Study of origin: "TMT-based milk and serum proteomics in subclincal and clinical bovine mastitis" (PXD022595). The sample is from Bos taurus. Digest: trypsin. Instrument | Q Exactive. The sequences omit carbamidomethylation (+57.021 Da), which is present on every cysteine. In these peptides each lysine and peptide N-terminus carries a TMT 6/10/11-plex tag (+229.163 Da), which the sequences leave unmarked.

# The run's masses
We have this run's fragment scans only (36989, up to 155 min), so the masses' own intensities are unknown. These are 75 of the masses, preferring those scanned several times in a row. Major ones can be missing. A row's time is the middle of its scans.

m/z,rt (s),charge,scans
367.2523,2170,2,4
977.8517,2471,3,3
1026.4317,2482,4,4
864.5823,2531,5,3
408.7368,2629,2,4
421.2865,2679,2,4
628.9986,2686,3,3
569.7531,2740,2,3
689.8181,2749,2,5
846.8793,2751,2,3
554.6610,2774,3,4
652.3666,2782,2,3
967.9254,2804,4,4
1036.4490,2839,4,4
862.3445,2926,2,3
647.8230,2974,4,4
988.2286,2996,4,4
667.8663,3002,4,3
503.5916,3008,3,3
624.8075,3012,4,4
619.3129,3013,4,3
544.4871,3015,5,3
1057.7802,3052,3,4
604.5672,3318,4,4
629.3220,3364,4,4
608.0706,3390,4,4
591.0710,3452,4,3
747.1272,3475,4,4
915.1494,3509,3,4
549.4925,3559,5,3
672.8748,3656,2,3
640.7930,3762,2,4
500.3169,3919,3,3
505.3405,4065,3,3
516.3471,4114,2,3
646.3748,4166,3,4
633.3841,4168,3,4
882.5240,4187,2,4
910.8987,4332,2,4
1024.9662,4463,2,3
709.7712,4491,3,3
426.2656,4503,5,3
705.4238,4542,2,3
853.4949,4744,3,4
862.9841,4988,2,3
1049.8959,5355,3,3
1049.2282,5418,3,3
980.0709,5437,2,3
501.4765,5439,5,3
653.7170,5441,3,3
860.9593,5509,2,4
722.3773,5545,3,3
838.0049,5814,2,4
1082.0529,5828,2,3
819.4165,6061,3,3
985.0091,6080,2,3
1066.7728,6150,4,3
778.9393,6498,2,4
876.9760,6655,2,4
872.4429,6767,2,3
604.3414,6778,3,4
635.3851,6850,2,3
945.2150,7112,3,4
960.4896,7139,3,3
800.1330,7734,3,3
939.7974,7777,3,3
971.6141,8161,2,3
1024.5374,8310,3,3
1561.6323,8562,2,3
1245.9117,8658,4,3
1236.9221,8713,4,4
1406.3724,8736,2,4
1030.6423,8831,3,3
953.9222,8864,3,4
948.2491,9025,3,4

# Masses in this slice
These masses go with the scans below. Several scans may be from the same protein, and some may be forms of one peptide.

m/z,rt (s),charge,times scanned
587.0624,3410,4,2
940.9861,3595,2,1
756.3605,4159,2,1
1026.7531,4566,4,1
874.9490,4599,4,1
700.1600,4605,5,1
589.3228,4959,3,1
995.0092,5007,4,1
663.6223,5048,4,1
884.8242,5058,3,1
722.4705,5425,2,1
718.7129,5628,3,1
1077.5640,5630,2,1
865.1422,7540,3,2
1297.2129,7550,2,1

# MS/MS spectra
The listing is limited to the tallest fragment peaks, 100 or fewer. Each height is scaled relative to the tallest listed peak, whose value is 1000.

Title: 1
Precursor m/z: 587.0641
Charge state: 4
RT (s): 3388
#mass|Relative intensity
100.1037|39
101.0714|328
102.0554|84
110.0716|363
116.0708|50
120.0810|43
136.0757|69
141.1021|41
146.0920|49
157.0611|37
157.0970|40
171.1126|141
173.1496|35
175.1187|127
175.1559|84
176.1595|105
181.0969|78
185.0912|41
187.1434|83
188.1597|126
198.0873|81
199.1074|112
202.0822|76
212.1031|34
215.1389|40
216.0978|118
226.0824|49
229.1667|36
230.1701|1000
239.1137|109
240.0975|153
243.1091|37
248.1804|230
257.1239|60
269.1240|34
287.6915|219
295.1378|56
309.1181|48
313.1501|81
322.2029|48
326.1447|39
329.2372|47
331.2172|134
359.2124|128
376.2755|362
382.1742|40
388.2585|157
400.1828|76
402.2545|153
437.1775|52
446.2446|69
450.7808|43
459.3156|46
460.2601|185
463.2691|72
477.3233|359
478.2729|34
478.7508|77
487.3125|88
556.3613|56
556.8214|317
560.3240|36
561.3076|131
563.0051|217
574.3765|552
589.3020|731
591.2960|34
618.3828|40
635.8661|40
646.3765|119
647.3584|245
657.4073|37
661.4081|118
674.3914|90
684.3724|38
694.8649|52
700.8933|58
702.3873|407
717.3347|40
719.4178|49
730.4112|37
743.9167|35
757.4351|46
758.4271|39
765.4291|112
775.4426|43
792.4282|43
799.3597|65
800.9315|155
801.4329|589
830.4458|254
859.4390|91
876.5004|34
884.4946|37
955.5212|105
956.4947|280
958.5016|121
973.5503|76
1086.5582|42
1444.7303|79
Best match: TEELQQQNTAPTNSPTK [very high, 99%]
Explained peaks: {"imm. Q": 101.0714, "imm. E": 102.0554, "cleaved tag": 230.1701, "y3^2": 287.6915, "internal PTN-H2O": 295.1378, "internal PTN": 313.1501, "y4-H2O^2": 322.2029, "b1": 331.2172, "y1": 376.2755, "internal PTNS": 400.1828, "y2-H2O": 459.3156, "b2": 460.2601, "y2": 477.3233, "y7-H2O^2": 478.2729, "y3-H2O": 556.3613, "a3": 561.3076, "y3": 574.3765, "b3": 589.3020, "y4": 661.4081, "a4": 674.3914, "b4-H2O": 684.3724, "b4": 702.3873, "y5-H2O": 757.4351, "y5-NH3": 758.4271, "b5": 830.4458, "y6": 876.5004, "b6": 958.5016, "y7": 973.5503, "b7": 1086.5582}

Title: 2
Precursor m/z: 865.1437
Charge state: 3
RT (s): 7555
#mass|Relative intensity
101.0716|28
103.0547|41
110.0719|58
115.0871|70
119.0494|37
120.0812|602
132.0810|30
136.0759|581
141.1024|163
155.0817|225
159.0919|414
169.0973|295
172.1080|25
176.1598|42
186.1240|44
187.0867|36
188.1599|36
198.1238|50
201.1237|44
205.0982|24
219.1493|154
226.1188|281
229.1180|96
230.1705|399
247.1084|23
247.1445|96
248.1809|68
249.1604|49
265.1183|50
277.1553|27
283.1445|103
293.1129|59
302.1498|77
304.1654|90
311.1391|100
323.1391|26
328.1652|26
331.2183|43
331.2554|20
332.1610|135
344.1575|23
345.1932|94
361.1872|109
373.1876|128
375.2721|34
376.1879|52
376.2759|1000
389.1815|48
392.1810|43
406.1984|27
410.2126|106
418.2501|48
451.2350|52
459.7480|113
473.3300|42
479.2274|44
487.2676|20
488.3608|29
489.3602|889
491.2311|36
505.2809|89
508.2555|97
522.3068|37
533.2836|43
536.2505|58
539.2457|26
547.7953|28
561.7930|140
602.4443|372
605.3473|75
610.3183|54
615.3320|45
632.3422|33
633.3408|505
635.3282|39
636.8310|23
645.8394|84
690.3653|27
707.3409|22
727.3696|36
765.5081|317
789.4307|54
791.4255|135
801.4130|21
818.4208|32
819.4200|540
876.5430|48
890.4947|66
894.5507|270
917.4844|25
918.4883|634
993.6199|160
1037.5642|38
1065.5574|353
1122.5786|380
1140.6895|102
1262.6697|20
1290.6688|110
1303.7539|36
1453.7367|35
Best match: TSSQWVFGPAYFVEYLIK [very high, 99%]
Explained peaks: {"imm. Q": 101.0716, "imm. F": 120.0812, "imm. Y": 136.0759, "internal PA-CO": 141.1024, "internal GP": 155.0817, "imm. W": 159.0919, "internal PA": 169.0973, "internal VE-CO": 201.1237, "internal FG": 205.0982, "internal VF-CO": 219.1493, "internal GPA": 226.1188, "internal VE": 229.1180, "cleaved tag": 230.1705, "internal VF": 247.1445, "internal YL-CO": 249.1604, "internal EY-CO": 265.1183, "internal YL": 277.1553, "internal YF-CO": 283.1445, "internal EY": 293.1129, "internal FGP": 302.1498, "internal VFG": 304.1654, "internal YF": 311.1391, "b1": 331.2183, "internal PAY": 332.1610, "internal FGPA": 373.1876, "internal FVE": 376.1879, "y1": 376.2759, "internal GPAY": 389.1815, "internal VEY": 392.1810, "internal EYL": 406.1984, "b2": 418.2501, "internal PAYF": 479.2274, "b3-H2O": 487.2676, "y2": 489.3602, "b3": 505.2809, "y3": 602.4443, "a4": 605.3473, "b4-H2O": 615.3320, "b4": 633.3408, "internal PAYFVE": 707.3409, "y4": 765.5081, "a5": 791.4255, "b5-H2O": 801.4130, "b5": 819.4200, "y5-H2O": 876.5430, "a6": 890.4947, "y5": 894.5507, "b6": 918.4883, "y6": 993.6199, "a7": 1037.5642, "b7": 1065.5574, "b8": 1122.5786, "y7": 1140.6895, "a10": 1262.6697, "b10": 1290.6688, "y8": 1303.7539, "b11": 1453.7367}

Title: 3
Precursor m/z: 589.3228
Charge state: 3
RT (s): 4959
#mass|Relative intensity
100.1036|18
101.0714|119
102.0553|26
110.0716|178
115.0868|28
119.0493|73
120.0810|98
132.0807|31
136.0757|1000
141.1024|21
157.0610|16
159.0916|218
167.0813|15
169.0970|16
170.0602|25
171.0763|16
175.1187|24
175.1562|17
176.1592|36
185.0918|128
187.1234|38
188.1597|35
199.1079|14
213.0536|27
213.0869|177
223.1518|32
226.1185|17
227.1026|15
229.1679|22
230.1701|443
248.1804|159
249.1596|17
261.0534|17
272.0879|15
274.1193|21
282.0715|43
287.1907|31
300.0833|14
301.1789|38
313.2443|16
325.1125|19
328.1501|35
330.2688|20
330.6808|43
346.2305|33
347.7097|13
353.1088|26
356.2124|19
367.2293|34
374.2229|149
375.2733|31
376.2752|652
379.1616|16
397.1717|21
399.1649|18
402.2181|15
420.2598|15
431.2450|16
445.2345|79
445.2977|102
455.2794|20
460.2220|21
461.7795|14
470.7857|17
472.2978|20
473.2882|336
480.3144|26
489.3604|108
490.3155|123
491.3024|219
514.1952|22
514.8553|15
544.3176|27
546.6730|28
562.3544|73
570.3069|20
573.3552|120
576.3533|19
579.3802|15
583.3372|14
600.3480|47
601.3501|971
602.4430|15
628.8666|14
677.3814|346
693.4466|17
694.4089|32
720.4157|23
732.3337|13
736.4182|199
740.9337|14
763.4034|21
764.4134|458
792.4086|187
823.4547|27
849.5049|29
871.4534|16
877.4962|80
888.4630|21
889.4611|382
Best match: GSVQYLPDWDK [very high, 99%]
Explained peaks: {"imm. Q": 101.0714, "imm. Y": 136.0757, "imm. W": 159.0916, "internal PD-CO": 185.0918, "internal PD": 213.0869, "cleaved tag": 230.1701, "b1": 287.1907, "y3-NH3^2": 330.6808, "a2": 346.2305, "b2-H2O": 356.2124, "b2": 374.2229, "y1": 376.2752, "internal PDW": 399.1649, "y5^2": 445.2345, "a3": 445.2977, "b3-H2O": 455.2794, "b3": 473.2882, "y2": 491.3024, "internal PDWD": 514.1952, "a4": 573.3552, "b4-H2O": 583.3372, "b4": 601.3501, "y3": 677.3814, "a5": 736.4182, "b5": 764.4134, "y4": 792.4086, "a6": 849.5049, "y5-H2O": 871.4534, "b6": 877.4962, "y5": 889.4611}

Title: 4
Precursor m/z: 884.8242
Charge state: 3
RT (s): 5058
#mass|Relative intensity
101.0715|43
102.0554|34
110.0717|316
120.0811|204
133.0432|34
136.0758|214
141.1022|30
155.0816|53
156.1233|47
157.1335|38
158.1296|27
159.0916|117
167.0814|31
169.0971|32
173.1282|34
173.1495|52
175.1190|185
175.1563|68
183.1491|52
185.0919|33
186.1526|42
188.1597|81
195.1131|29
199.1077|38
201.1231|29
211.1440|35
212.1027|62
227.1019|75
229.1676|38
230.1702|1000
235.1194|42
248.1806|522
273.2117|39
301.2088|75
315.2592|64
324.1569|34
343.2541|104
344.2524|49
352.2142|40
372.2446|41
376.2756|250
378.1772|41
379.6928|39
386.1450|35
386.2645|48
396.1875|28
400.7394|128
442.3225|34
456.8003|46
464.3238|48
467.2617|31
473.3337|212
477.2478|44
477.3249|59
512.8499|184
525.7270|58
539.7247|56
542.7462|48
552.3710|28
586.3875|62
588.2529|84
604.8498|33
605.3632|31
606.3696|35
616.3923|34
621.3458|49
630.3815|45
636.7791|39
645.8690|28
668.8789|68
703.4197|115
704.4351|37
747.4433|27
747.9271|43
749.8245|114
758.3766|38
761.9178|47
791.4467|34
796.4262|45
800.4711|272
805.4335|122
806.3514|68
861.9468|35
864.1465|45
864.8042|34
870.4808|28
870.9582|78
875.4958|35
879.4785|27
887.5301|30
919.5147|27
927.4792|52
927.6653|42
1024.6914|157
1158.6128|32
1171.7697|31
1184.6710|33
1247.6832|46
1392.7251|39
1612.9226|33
Best match: IVGGCVSKPHSWPWQVSLR picked at isotope +1 [low, 45%]
Explained peaks: {"imm. Q": 101.0715, "imm. H": 110.0717, "imm. C(cam)": 133.0432, "imm. W": 159.0916, "y1": 175.1190, "cleaved tag": 230.1702, "a1": 315.2592, "b1": 343.2541, "b2": 442.3225, "b8^2": 630.3815, "b10^2": 747.4433, "y12^2": 875.4958, "y9": 1158.6128, "y11": 1392.7251}

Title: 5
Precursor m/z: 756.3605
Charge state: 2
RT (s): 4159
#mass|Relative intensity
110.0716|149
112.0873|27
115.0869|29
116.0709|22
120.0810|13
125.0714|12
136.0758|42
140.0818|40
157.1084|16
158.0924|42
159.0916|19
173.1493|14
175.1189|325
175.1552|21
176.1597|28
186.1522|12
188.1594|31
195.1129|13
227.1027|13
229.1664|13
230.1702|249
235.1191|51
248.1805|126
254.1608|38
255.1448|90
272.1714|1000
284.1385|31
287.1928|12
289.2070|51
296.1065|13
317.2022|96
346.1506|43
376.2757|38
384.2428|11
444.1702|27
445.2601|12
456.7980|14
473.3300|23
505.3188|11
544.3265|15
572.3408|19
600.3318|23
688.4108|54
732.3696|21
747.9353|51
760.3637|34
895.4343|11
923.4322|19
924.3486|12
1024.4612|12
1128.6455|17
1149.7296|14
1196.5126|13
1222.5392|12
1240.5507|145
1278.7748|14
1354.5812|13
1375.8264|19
Best match: SPWCYTTDPR [very high, 99%]
Explained peaks: {"imm. R-NH3": 112.0873, "imm. Y": 136.0758, "y1-H2O": 157.1084, "y1-NH3": 158.0924, "imm. W": 159.0916, "y1": 175.1189, "cleaved tag": 230.1702, "y2-H2O": 254.1608, "y2-NH3": 255.1448, "y2": 272.1714, "internal PW": 284.1385, "a1": 289.2070, "b1": 317.2022, "internal PWC": 444.1702, "a3": 572.3408, "b3": 600.3318, "a4": 732.3696, "b4": 760.3637, "a5": 895.4343, "b5": 923.4322, "b8-H2O": 1222.5392, "b8": 1240.5507}

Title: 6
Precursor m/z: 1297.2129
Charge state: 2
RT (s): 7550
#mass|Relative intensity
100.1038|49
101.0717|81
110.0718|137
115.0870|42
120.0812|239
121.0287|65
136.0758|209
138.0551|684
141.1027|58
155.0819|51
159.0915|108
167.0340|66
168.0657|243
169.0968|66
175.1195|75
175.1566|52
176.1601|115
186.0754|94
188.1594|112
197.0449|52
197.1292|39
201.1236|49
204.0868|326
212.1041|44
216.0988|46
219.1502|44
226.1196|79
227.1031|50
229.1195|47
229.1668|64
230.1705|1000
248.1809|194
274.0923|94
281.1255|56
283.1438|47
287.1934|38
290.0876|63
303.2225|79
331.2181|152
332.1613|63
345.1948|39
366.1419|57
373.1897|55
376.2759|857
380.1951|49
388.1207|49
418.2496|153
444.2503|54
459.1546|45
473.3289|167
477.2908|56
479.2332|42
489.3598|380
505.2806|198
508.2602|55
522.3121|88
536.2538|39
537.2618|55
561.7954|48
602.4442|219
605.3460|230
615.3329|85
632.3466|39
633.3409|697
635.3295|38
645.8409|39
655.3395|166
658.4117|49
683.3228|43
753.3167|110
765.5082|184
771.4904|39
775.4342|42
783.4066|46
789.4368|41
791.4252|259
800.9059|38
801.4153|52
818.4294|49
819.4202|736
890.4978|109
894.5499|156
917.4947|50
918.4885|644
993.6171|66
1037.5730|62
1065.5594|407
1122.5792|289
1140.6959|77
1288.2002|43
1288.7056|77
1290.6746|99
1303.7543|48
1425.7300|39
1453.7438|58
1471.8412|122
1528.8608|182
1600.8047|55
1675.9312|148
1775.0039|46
The same neutral mass as scan 2, in a different charge state and at about the same time. The peaks in common include that scan's y1, y2, y3, y4, y5, y6, y7 and y8.
Best match: TSSQWVFGPAYFVEYLIK [very high, 99%]
Explained peaks: {"imm. Q": 101.0717, "imm. F": 120.0812, "imm. Y": 136.0758, "internal PA-CO": 141.1027, "internal GP": 155.0819, "imm. W": 159.0915, "internal PA": 169.0968, "internal VE-CO": 201.1236, "internal SQ": 216.0988, "internal GPA": 226.1196, "internal VE": 229.1195, "cleaved tag": 230.1705, "a1": 303.2225, "b1": 331.2181, "internal PAY": 332.1613, "internal FGPA": 373.1897, "y1": 376.2759, "b2": 418.2496, "a3": 477.2908, "y2": 489.3598, "b3": 505.2806, "y3": 602.4442, "a4": 605.3460, "b4-H2O": 615.3329, "b4": 633.3409, "y4": 765.5082, "a5": 791.4252, "b5-H2O": 801.4153, "b5": 819.4202, "a6": 890.4978, "y5": 894.5499, "b6": 918.4885, "y6": 993.6171, "b7": 1065.5594, "b8": 1122.5792, "y7": 1140.6959, "p-H2O^2": 1288.2002, "p-NH3^2": 1288.7056, "b10": 1290.6746, "y8": 1303.7543, "a11": 1425.7300, "b11": 1453.7438, "y10": 1471.8412, "y11": 1528.8608, "b12": 1600.8047, "y12": 1675.9312, "y13": 1775.0039}

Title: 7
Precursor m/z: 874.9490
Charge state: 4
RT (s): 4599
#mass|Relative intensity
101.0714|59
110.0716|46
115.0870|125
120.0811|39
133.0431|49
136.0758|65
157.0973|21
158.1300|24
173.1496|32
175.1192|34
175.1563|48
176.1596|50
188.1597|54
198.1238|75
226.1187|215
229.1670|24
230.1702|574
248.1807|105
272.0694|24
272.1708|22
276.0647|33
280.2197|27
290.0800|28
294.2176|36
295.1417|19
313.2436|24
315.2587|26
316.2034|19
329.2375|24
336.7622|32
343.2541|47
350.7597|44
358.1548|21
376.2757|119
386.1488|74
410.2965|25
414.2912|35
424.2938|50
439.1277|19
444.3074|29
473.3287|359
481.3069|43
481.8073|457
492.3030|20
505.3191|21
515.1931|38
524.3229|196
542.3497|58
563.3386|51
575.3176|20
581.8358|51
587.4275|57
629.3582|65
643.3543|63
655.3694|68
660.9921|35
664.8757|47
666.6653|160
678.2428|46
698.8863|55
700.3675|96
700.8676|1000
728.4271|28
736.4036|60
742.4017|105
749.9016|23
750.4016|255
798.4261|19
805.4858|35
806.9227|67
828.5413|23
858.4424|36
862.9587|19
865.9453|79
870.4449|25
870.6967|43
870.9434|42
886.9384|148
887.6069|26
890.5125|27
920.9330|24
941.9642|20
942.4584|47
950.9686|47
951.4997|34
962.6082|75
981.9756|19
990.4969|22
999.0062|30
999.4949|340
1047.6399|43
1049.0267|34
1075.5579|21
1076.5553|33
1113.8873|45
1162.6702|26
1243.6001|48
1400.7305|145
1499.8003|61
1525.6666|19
Best match: KLFDYCDVPQCESSFDCGKPK [very high, 99%]
Explained peaks: {"imm. Q": 101.0714, "imm. F": 120.0811, "imm. C(cam)": 133.0431, "imm. Y": 136.0758, "internal PQ-CO": 198.1238, "internal PQ": 226.1187, "cleaved tag": 230.1702, "internal CE-H2O": 272.0694, "internal CD": 276.0647, "internal CE": 290.0800, "b1^2": 294.2176, "b2^2": 350.7597, "y1": 376.2757, "internal PQC": 386.1488, "b3^2": 424.2938, "internal DYC": 439.1277, "y4^2": 444.3074, "y2": 473.3287, "b4^2": 481.8073, "internal PQCE": 515.1931, "y5^2": 524.3229, "b5^2": 563.3386, "internal CGK": 575.3176, "y6^2": 581.8358, "b1": 587.4275, "b6^2": 643.3543, "y7^2": 655.3694, "y13^3": 666.6653, "y8^2": 698.8863, "b7^2": 700.8676, "y9^2": 742.4017, "b8^2": 750.4016, "y10^2": 806.9227, "b10^2": 862.9587, "p-H2O^4": 870.4449, "p-NH3^4": 870.6967, "p-NH3^4 isotope": 870.9434, "y11^2": 886.9384, "y4": 887.6069, "y12-H2O^2": 941.9642, "y12-NH3^2": 942.4584, "y12^2": 950.9686, "b4": 962.6082, "y13-H2O^2": 990.4969, "y13^2": 999.4949, "y5": 1047.6399, "y14^2": 1049.0267, "y6": 1162.6702, "b7": 1400.7305, "b8": 1499.8003}

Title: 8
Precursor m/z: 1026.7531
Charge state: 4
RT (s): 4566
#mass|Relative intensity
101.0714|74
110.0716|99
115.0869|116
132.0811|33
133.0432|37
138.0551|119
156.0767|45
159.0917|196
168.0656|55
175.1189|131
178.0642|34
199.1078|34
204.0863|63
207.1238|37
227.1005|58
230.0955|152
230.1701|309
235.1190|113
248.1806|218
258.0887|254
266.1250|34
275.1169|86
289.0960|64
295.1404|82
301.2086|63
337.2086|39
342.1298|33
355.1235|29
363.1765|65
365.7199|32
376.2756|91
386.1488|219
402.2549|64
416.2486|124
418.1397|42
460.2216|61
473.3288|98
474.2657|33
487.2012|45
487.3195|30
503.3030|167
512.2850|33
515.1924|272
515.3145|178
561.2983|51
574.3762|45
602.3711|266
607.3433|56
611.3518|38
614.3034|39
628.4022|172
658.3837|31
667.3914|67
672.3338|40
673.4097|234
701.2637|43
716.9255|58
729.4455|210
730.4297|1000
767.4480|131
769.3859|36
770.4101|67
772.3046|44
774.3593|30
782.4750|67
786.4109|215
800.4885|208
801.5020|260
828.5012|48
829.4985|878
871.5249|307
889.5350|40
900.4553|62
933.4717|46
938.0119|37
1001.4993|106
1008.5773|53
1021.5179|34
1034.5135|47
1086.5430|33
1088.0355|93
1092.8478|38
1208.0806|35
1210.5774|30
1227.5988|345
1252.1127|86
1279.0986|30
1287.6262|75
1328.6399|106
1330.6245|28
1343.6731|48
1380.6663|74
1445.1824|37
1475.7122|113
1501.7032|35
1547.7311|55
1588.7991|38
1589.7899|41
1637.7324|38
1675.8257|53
Best match: ATTVAGVPCQEWAAQEPHQHSIFTPETNPQSGLER picked at isotope +1 [very high, 98%]
Explained peaks: {"imm. Q": 101.0714, "imm. H": 110.0716, "imm. C(cam)": 133.0432, "imm. W": 159.0917, "y1": 175.1189, "internal TP": 199.1078, "internal PH-CO": 207.1238, "internal EP": 227.1005, "internal PC-CO": 230.0955, "cleaved tag": 230.1701, "internal PH": 235.1190, "internal PC": 258.0887, "internal HQ": 266.1250, "internal CQ": 289.0960, "b1": 301.2086, "internal PHQ": 363.1765, "internal PCQ": 386.1488, "b2": 402.2549, "internal CQE": 418.1397, "y4": 474.2657, "b3": 503.3030, "internal PCQE": 515.1924, "y5": 561.2983, "a4": 574.3762, "b4": 602.3711, "y11^2": 614.3034, "y6-NH3": 672.3338, "b5": 673.4097, "b6": 730.4297, "y7-NH3": 769.3859, "internal PCQEWA": 772.3046, "y7": 786.4109, "a7": 801.5020, "b7": 829.4985, "y8": 900.4553, "y9": 1001.4993, "y19^2": 1088.0355, "y21-NH3^2": 1208.0806, "b31^3": 1210.5774, "y11": 1227.5988, "y22^2": 1252.1127, "y23-NH3^2": 1279.0986, "y23^2": 1287.6262, "y12": 1328.6399, "b11": 1343.6731, "y24^2": 1380.6663, "y25^2": 1445.1824, "y13": 1475.7122, "y14": 1588.7991, "y14 isotope": 1589.7899, "y28^2": 1637.7324, "y15": 1675.8257}

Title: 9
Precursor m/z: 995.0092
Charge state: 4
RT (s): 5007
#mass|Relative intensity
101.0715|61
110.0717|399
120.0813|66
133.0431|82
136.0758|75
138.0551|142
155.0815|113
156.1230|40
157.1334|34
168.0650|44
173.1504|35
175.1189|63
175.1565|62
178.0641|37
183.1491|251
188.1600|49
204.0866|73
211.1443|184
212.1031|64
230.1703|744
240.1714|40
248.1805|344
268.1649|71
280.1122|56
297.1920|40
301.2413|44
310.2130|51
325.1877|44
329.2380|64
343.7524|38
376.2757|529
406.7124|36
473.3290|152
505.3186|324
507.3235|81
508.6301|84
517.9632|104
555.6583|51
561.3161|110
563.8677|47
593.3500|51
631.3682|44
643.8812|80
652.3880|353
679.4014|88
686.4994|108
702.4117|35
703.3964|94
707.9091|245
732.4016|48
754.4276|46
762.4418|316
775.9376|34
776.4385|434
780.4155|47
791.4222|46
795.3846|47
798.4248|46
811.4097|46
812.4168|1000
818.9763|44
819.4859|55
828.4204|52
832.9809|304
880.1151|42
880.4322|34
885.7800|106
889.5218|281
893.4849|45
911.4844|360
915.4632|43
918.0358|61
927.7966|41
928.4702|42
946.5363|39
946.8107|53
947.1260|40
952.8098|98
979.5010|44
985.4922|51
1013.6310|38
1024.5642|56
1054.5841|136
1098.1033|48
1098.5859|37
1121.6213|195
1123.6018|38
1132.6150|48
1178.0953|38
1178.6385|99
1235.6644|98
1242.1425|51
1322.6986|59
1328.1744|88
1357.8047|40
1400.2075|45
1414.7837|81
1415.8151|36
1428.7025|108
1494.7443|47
Best match: VKPTELCAGHLIGGTDSCQGDSGGPLVCFEK [very high, 99%]
Explained peaks: {"imm. Q": 101.0715, "imm. H": 110.0717, "imm. F": 120.0813, "imm. C(cam)": 133.0431, "internal GP": 155.0815, "internal PL-CO": 183.1491, "internal PL": 211.1443, "internal GGP": 212.1031, "cleaved tag": 230.1703, "internal GPL": 268.1649, "a1": 301.2413, "internal PLV": 310.2130, "internal GGPL": 325.1877, "b1": 329.2380, "b2^2": 343.7524, "y1": 376.2757, "y4^2": 406.7124, "y2": 505.3186, "b5^2": 507.3235, "b10^3": 517.9632, "b11^3": 555.6583, "y7^2": 561.3161, "b6^2": 563.8677, "b12^3": 593.3500, "b14^3": 631.3682, "b7^2": 643.8812, "y3": 652.3880, "b8^2": 679.4014, "b2": 686.4994, "b16^3": 703.3964, "b9^2": 707.9091, "b17^3": 732.4016, "b10^2": 776.4385, "y4-NH3": 795.3846, "y4": 812.4168, "b11^2": 832.9809, "b21^3": 885.7800, "b12^2": 889.5218, "y5-H2O": 893.4849, "y5": 911.4844, "b13^2": 918.0358, "b14^2": 946.5363, "b24^3": 952.8098, "b5": 1013.6310, "y6": 1024.5642, "b16^2": 1054.5841, "b17^2": 1098.1033, "y7": 1121.6213, "y8": 1178.6385, "y9": 1235.6644, "b19^2": 1242.1425, "y10": 1322.6986, "b21^2": 1328.1744, "b8": 1357.8047, "b23^2": 1400.2075, "b24^2": 1428.7025, "y12": 1494.7443}

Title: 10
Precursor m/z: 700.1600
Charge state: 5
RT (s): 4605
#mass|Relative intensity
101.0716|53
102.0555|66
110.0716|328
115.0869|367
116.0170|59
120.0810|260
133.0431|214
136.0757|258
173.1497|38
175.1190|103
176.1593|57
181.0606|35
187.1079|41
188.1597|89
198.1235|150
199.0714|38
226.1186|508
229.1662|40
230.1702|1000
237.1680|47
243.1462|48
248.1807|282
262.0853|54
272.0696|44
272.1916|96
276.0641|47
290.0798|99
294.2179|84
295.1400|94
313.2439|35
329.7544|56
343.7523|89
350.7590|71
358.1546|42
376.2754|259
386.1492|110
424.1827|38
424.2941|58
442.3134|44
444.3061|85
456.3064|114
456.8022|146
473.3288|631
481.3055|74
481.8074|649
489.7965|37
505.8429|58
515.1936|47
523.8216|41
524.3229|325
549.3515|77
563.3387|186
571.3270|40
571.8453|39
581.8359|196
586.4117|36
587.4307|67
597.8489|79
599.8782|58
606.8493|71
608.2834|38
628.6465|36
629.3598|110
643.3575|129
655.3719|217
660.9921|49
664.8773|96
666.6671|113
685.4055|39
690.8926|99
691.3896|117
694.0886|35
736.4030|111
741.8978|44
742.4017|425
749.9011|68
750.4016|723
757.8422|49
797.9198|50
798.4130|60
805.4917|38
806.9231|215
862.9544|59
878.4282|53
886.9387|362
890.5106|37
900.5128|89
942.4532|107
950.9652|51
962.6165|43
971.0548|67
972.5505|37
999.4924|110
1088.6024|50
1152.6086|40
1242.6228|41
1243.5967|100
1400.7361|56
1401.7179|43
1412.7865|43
The same neutral mass as scan 7, in a different charge state and at about the same time. Shared peaks include scan 7's y6^2, y7^2, y9^2, y10^2, y11^2, y12^2, y13^2 and y13^3.
Best match: KLFDYCDVPQCESSFDCGKPK [very high, 99%]
Explained peaks: {"imm. Q": 101.0716, "imm. E": 102.0555, "imm. F": 120.0810, "imm. C(cam)": 133.0431, "imm. Y": 136.0757, "internal PQ-CO": 198.1235, "internal PQ": 226.1186, "cleaved tag": 230.1702, "y2^2": 237.1680, "internal CE-CO": 262.0853, "internal CE-H2O": 272.0696, "internal CD": 276.0641, "internal CE": 290.0798, "b1^2": 294.2179, "b2^2": 350.7590, "y1": 376.2754, "internal PQC": 386.1492, "b3^2": 424.2941, "y4^2": 444.3061, "y2-NH3": 456.3064, "y2": 473.3288, "b4^2": 481.8074, "internal PQCE": 515.1936, "y5^2": 524.3229, "b5^2": 563.3387, "y6^2": 581.8359, "b1": 587.4307, "b6^2": 643.3575, "y7^2": 655.3719, "y13^3": 666.6671, "y9^2": 742.4017, "b8^2": 750.4016, "y10-H2O^2": 797.9198, "y10-NH3^2": 798.4130, "y10^2": 806.9231, "b10^2": 862.9544, "y11-NH3^2": 878.4282, "y11^2": 886.9387, "y12-NH3^2": 942.4532, "y12^2": 950.9652, "y13^2": 999.4924, "b7": 1400.7361}

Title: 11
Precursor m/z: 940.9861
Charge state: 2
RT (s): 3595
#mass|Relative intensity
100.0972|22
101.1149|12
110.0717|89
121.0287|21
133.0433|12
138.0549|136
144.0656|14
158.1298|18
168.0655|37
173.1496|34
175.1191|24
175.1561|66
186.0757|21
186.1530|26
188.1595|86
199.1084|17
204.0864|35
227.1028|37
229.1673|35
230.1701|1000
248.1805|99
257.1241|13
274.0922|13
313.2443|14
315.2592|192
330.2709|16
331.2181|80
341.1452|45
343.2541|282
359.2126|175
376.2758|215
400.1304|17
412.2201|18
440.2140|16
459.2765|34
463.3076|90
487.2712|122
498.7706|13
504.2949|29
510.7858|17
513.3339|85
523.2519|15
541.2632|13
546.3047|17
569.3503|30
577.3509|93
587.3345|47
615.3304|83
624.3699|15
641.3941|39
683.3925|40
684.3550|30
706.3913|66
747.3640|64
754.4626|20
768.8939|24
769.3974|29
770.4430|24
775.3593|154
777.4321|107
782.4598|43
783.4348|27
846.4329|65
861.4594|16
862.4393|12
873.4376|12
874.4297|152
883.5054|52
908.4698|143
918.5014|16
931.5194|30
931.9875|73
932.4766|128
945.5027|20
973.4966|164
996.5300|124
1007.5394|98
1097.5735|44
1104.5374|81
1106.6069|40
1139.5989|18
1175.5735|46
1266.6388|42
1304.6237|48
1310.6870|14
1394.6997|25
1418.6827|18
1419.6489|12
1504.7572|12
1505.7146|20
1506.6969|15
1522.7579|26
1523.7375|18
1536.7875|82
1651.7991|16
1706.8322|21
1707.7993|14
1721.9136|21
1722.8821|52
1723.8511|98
Best match: EQQCVVMAENSK [very high, 99%]
Explained peaks: {"imm. C(cam)": 133.0433, "cleaved tag": 230.1701, "a1": 331.2181, "b1": 359.2126, "y1": 376.2758, "a2": 459.2765, "y2": 463.3076, "b2": 487.2712, "y3": 577.3509, "a3": 587.3345, "b3": 615.3304, "y4": 706.3913, "a4": 747.3640, "b4": 775.3593, "y5": 777.4321, "a5": 846.4329, "b5": 874.4297, "y6": 908.4698, "p-H2O^2": 931.9875, "p-NH3^2": 932.4766, "a6": 945.5027, "b6": 973.4966, "y7": 1007.5394, "b7": 1104.5374, "y8": 1106.6069, "b8": 1175.5735, "y9": 1266.6388, "b9": 1304.6237, "y10": 1394.6997, "y11-H2O": 1504.7572, "y11": 1522.7579}
Probable co-eluting peptide: LPENVTPEEQHK, charge 2, m/z 940.02; its peaks: y2 513.3339, b3 569.3503, y3 641.3941, b4 683.3925, b5 782.4598, b6 883.5054, y6 996.5300, y7 1097.5735, y9 1310.6870, y11 1536.7875

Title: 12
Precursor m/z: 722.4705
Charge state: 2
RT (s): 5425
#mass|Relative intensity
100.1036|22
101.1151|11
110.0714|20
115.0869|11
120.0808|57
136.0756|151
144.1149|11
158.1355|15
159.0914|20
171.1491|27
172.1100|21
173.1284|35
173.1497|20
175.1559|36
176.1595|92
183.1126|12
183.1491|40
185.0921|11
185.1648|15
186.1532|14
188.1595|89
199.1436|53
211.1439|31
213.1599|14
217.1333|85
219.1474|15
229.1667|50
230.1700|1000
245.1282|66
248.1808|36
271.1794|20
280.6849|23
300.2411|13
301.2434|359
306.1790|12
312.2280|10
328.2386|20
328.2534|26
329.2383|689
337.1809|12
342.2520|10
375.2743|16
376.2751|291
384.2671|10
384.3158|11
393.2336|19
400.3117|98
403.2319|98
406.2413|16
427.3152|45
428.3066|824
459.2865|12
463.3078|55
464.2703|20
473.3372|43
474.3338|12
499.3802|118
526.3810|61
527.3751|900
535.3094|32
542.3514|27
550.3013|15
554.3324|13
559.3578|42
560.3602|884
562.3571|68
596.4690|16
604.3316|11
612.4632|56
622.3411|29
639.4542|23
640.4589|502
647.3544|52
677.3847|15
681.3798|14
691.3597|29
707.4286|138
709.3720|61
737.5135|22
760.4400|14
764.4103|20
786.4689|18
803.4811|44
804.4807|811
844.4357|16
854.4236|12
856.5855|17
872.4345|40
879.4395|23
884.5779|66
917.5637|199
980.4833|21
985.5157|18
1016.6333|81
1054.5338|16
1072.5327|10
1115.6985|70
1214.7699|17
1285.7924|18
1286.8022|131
Best match: VVVLPFPSK [very high, 99%]
Explained peaks: {"imm. F": 120.0808, "internal VV-CO": 171.1491, "internal LP-CO": 183.1491, "internal PS": 185.0921, "internal VL-CO": 185.1648, "internal VV": 199.1436, "internal LP": 211.1439, "internal VL": 213.1599, "internal PF-CO": 217.1333, "cleaved tag": 230.1700, "internal PF": 245.1282, "a1": 301.2434, "internal VVL": 312.2280, "b1": 329.2383, "y1": 376.2751, "a2": 400.3117, "b2": 428.3066, "y6^2": 459.2865, "y2": 463.3078, "a3": 499.3802, "b3": 527.3751, "y3-H2O": 542.3514, "y3": 560.3602, "a4": 612.4632, "b4": 640.4589, "y4": 707.4286, "b5": 737.5135, "y5-H2O": 786.4689, "y5": 804.4807, "a6": 856.5855, "b6": 884.5779, "y6": 917.5637, "y7": 1016.6333, "y8": 1115.6985}

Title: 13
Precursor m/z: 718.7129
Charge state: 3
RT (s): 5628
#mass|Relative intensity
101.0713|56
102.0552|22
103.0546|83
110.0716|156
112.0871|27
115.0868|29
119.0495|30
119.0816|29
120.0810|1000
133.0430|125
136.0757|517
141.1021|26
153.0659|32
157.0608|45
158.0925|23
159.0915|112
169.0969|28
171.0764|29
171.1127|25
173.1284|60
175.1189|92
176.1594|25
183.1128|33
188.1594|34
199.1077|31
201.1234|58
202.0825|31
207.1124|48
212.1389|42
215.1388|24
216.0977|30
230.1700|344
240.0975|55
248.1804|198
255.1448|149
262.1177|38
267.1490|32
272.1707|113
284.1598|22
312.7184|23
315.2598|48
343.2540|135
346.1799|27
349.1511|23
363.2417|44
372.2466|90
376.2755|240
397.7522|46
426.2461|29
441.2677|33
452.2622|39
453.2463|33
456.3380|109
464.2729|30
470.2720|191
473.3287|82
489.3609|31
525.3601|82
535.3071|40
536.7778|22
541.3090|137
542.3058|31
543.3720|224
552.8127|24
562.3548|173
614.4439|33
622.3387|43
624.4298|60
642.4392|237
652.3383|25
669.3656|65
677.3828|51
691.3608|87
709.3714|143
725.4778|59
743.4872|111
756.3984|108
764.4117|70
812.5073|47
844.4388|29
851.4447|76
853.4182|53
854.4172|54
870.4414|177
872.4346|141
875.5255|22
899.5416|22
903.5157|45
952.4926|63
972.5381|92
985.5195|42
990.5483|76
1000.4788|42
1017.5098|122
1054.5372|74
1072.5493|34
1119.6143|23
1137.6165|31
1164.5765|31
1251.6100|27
Best match: IISVTCSFFNSQAPTPR [very high, 99%]
Explained peaks: {"imm. Q": 101.0713, "imm. R-NH3": 112.0871, "imm. F": 120.0810, "imm. C(cam)": 133.0430, "internal AP-CO": 141.1021, "y1-NH3": 158.0925, "internal AP": 169.0969, "internal PT-CO": 171.1127, "internal IS-CO": 173.1284, "y1": 175.1189, "internal IS-H2O": 183.1128, "internal PT": 199.1077, "internal IS": 201.1234, "internal NS": 202.0825, "internal SQ": 216.0977, "cleaved tag": 230.1700, "y2-NH3": 255.1448, "internal FN": 262.1177, "y2": 272.1707, "a1": 315.2598, "b1": 343.2540, "internal FNS": 349.1511, "y4-H2O": 452.2622, "y4-NH3": 453.2463, "b2": 456.3380, "y4": 470.2720, "b3-H2O": 525.3601, "y5": 541.3090, "b3": 543.3720, "a4": 614.4439, "b4-H2O": 624.4298, "b4": 642.4392, "y6-NH3": 652.3383, "y6": 669.3656, "b5-H2O": 725.4778, "b5": 743.4872, "y7": 756.3984, "y8-NH3": 853.4182, "y8-NH3 isotope": 854.4172, "y8": 870.4414, "a6": 875.5255, "b6": 903.5157, "b7-H2O": 972.5381, "b7": 990.5483, "y9-NH3": 1000.4788, "y9": 1017.5098, "b8-H2O": 1119.6143, "b8": 1137.6165, "y10": 1164.5765, "y11": 1251.6100}

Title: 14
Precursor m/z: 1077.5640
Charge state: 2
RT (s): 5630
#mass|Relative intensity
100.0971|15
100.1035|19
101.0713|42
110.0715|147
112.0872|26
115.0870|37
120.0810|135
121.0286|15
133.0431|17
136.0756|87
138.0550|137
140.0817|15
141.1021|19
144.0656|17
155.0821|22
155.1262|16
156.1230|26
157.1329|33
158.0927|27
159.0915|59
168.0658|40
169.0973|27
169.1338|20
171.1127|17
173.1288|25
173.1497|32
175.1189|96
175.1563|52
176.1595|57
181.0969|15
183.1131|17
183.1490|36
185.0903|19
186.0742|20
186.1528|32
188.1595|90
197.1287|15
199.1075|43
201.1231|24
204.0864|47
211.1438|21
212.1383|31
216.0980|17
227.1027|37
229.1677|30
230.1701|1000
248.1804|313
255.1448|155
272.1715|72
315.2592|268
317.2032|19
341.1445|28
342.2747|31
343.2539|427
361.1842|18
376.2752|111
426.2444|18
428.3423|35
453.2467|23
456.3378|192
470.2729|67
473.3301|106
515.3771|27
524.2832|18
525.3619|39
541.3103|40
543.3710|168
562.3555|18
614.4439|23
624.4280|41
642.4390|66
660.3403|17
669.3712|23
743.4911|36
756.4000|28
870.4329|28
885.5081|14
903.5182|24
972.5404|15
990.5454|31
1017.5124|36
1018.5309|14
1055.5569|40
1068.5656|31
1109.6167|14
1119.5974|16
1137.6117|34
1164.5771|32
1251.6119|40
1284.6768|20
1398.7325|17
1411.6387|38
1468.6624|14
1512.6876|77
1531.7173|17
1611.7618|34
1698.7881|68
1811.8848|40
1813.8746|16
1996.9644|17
Same neutral mass as scan 13, in a different charge state and at about the same time. Recurring here: that scan's y4, y5, y6, y7, y8, y9, y10 and y11.
Best match: IISVTCSFFNSQAPTPR [very high, 99%]
Explained peaks: {"imm. Q": 101.0713, "imm. R-NH3": 112.0872, "imm. F": 120.0810, "imm. C(cam)": 133.0431, "internal AP-CO": 141.1021, "y1-NH3": 158.0927, "internal AP": 169.0973, "internal PT-CO": 171.1127, "internal IS-CO": 173.1288, "y1": 175.1189, "internal PT-H2O": 181.0969, "internal IS-H2O": 183.1131, "internal PT": 199.1075, "internal IS": 201.1231, "internal SQ": 216.0980, "cleaved tag": 230.1701, "y2-NH3": 255.1448, "y2": 272.1715, "a1": 315.2592, "b1": 343.2539, "a2": 428.3423, "y4-NH3": 453.2467, "b2": 456.3378, "y4": 470.2729, "a3": 515.3771, "y5-NH3": 524.2832, "b3-H2O": 525.3619, "y5": 541.3103, "b3": 543.3710, "a4": 614.4439, "b4-H2O": 624.4280, "b4": 642.4390, "y6": 669.3712, "b5": 743.4911, "y7": 756.4000, "y8": 870.4329, "b6-H2O": 885.5081, "b6": 903.5182, "b7-H2O": 972.5404, "b7": 990.5454, "y9": 1017.5124, "p-H2O^2": 1068.5656, "a8": 1109.6167, "b8-H2O": 1119.5974, "b8": 1137.6117, "y10": 1164.5771, "y11": 1251.6119, "b9": 1284.6768, "b10": 1398.7325, "y12": 1411.6387, "y13": 1512.6876, "y14": 1611.7618, "y15": 1698.7881, "y16": 1811.8848}

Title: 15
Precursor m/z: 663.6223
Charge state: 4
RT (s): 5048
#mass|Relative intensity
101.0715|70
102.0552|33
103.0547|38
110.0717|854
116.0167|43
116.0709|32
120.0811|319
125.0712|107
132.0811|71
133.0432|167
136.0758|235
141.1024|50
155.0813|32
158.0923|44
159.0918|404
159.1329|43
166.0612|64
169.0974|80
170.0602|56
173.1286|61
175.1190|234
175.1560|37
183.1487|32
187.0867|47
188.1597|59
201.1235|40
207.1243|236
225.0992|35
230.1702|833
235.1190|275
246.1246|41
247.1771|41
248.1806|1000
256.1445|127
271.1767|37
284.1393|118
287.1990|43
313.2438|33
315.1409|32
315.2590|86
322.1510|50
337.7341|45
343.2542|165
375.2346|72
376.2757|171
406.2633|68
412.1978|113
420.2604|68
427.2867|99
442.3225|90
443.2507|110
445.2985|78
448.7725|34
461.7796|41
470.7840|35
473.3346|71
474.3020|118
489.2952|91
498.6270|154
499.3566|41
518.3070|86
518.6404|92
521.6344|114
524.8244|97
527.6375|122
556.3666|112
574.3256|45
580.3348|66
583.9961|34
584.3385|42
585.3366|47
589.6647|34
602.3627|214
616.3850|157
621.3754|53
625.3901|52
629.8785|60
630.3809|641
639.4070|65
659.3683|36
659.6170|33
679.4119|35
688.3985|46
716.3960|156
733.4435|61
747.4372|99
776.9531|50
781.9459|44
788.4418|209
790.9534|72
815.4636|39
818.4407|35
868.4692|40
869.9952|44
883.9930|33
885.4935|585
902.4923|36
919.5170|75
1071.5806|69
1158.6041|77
Best match: IVGGCVSKPHSWPWQVSLR [very high, 99%]
Explained peaks: {"imm. Q": 101.0715, "imm. H": 110.0717, "imm. C(cam)": 133.0432, "y1-NH3": 158.0923, "imm. W": 159.0918, "internal SL-CO": 173.1286, "y1": 175.1190, "internal SL": 201.1235, "internal PH-CO": 207.1243, "internal HS": 225.0992, "cleaved tag": 230.1702, "internal PH": 235.1190, "internal WP-CO": 256.1445, "y2-NH3": 271.1767, "internal WP": 284.1393, "a1": 315.2590, "internal PHS": 322.1510, "b1": 343.2542, "y3": 375.2346, "internal PWQ": 412.1978, "internal SK-H2O": 427.2867, "b2": 442.3225, "y7^2": 443.2507, "internal SK": 445.2985, "y4": 474.3020, "b10^3": 498.6270, "b11^3": 527.6375, "b4": 556.3666, "y12^3": 583.9961, "y5-NH3": 585.3366, "b12^3": 589.6647, "y5": 602.3627, "b8-H2O^2": 621.3754, "b8^2": 630.3809, "p-NH3^4": 659.3683, "p-NH3^4 isotope": 659.6170, "internal SKPH": 679.4119, "a5": 688.3985, "b5": 716.3960, "b10^2": 747.4372, "b11-H2O^2": 781.9459, "y6": 788.4418, "b11^2": 790.9534, "b6": 815.4636, "y7-NH3": 868.4692, "b12^2": 883.9930, "y7": 885.4935, "b7": 902.4923, "y8": 1071.5806, "y9": 1158.6041}

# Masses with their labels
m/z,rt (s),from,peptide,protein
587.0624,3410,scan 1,TEELQQQNTAPTNSPTK,FETUB
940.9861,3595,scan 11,EQQCVVMAENSK,PLG
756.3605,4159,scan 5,SPWCYTTDPR,PLG
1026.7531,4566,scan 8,ATTVAGVPCQEWAAQEPHQHSIFTPETNPQSGLER picked at isotope +1,PLG
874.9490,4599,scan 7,KLFDYCDVPQCESSFDCGKPK,a variant or close relative of PLG
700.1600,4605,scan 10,KLFDYCDVPQCESSFDCGKPK,a variant or close relative of PLG
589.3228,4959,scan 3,GSVQYLPDWDK,FETUB
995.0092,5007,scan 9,VKPTELCAGHLIGGTDSCQGDSGGPLVCFEK,PLG
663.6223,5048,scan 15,IVGGCVSKPHSWPWQVSLR,PLG
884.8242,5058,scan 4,IVGGCVSKPHSWPWQVSLR picked at isotope +1 (only a guess),"PLG, if the peptide is right"
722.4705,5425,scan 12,VVVLPFPSK,FETUB
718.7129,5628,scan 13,IISVTCSFFNSQAPTPR,FETUB
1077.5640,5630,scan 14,IISVTCSFFNSQAPTPR,FETUB
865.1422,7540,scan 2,TSSQWVFGPAYFVEYLIK,FETUB
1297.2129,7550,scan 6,TSSQWVFGPAYFVEYLIK,FETUB

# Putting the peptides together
- Scans 1, 2, 3, 6, 12, 13 and 14: 5 peptides of Fetuin-B (FETUB, Q58D62). These scans cover residues 196-213, 252-268, 284-300, 305-315 and 358-366 of its 387 residues.
- Scans 5, 7, 8, 9, 10, 11 and 15: 6 peptides of Plasminogen (PLG, P06868) or of its close relatives. Scan 4 may belong here too.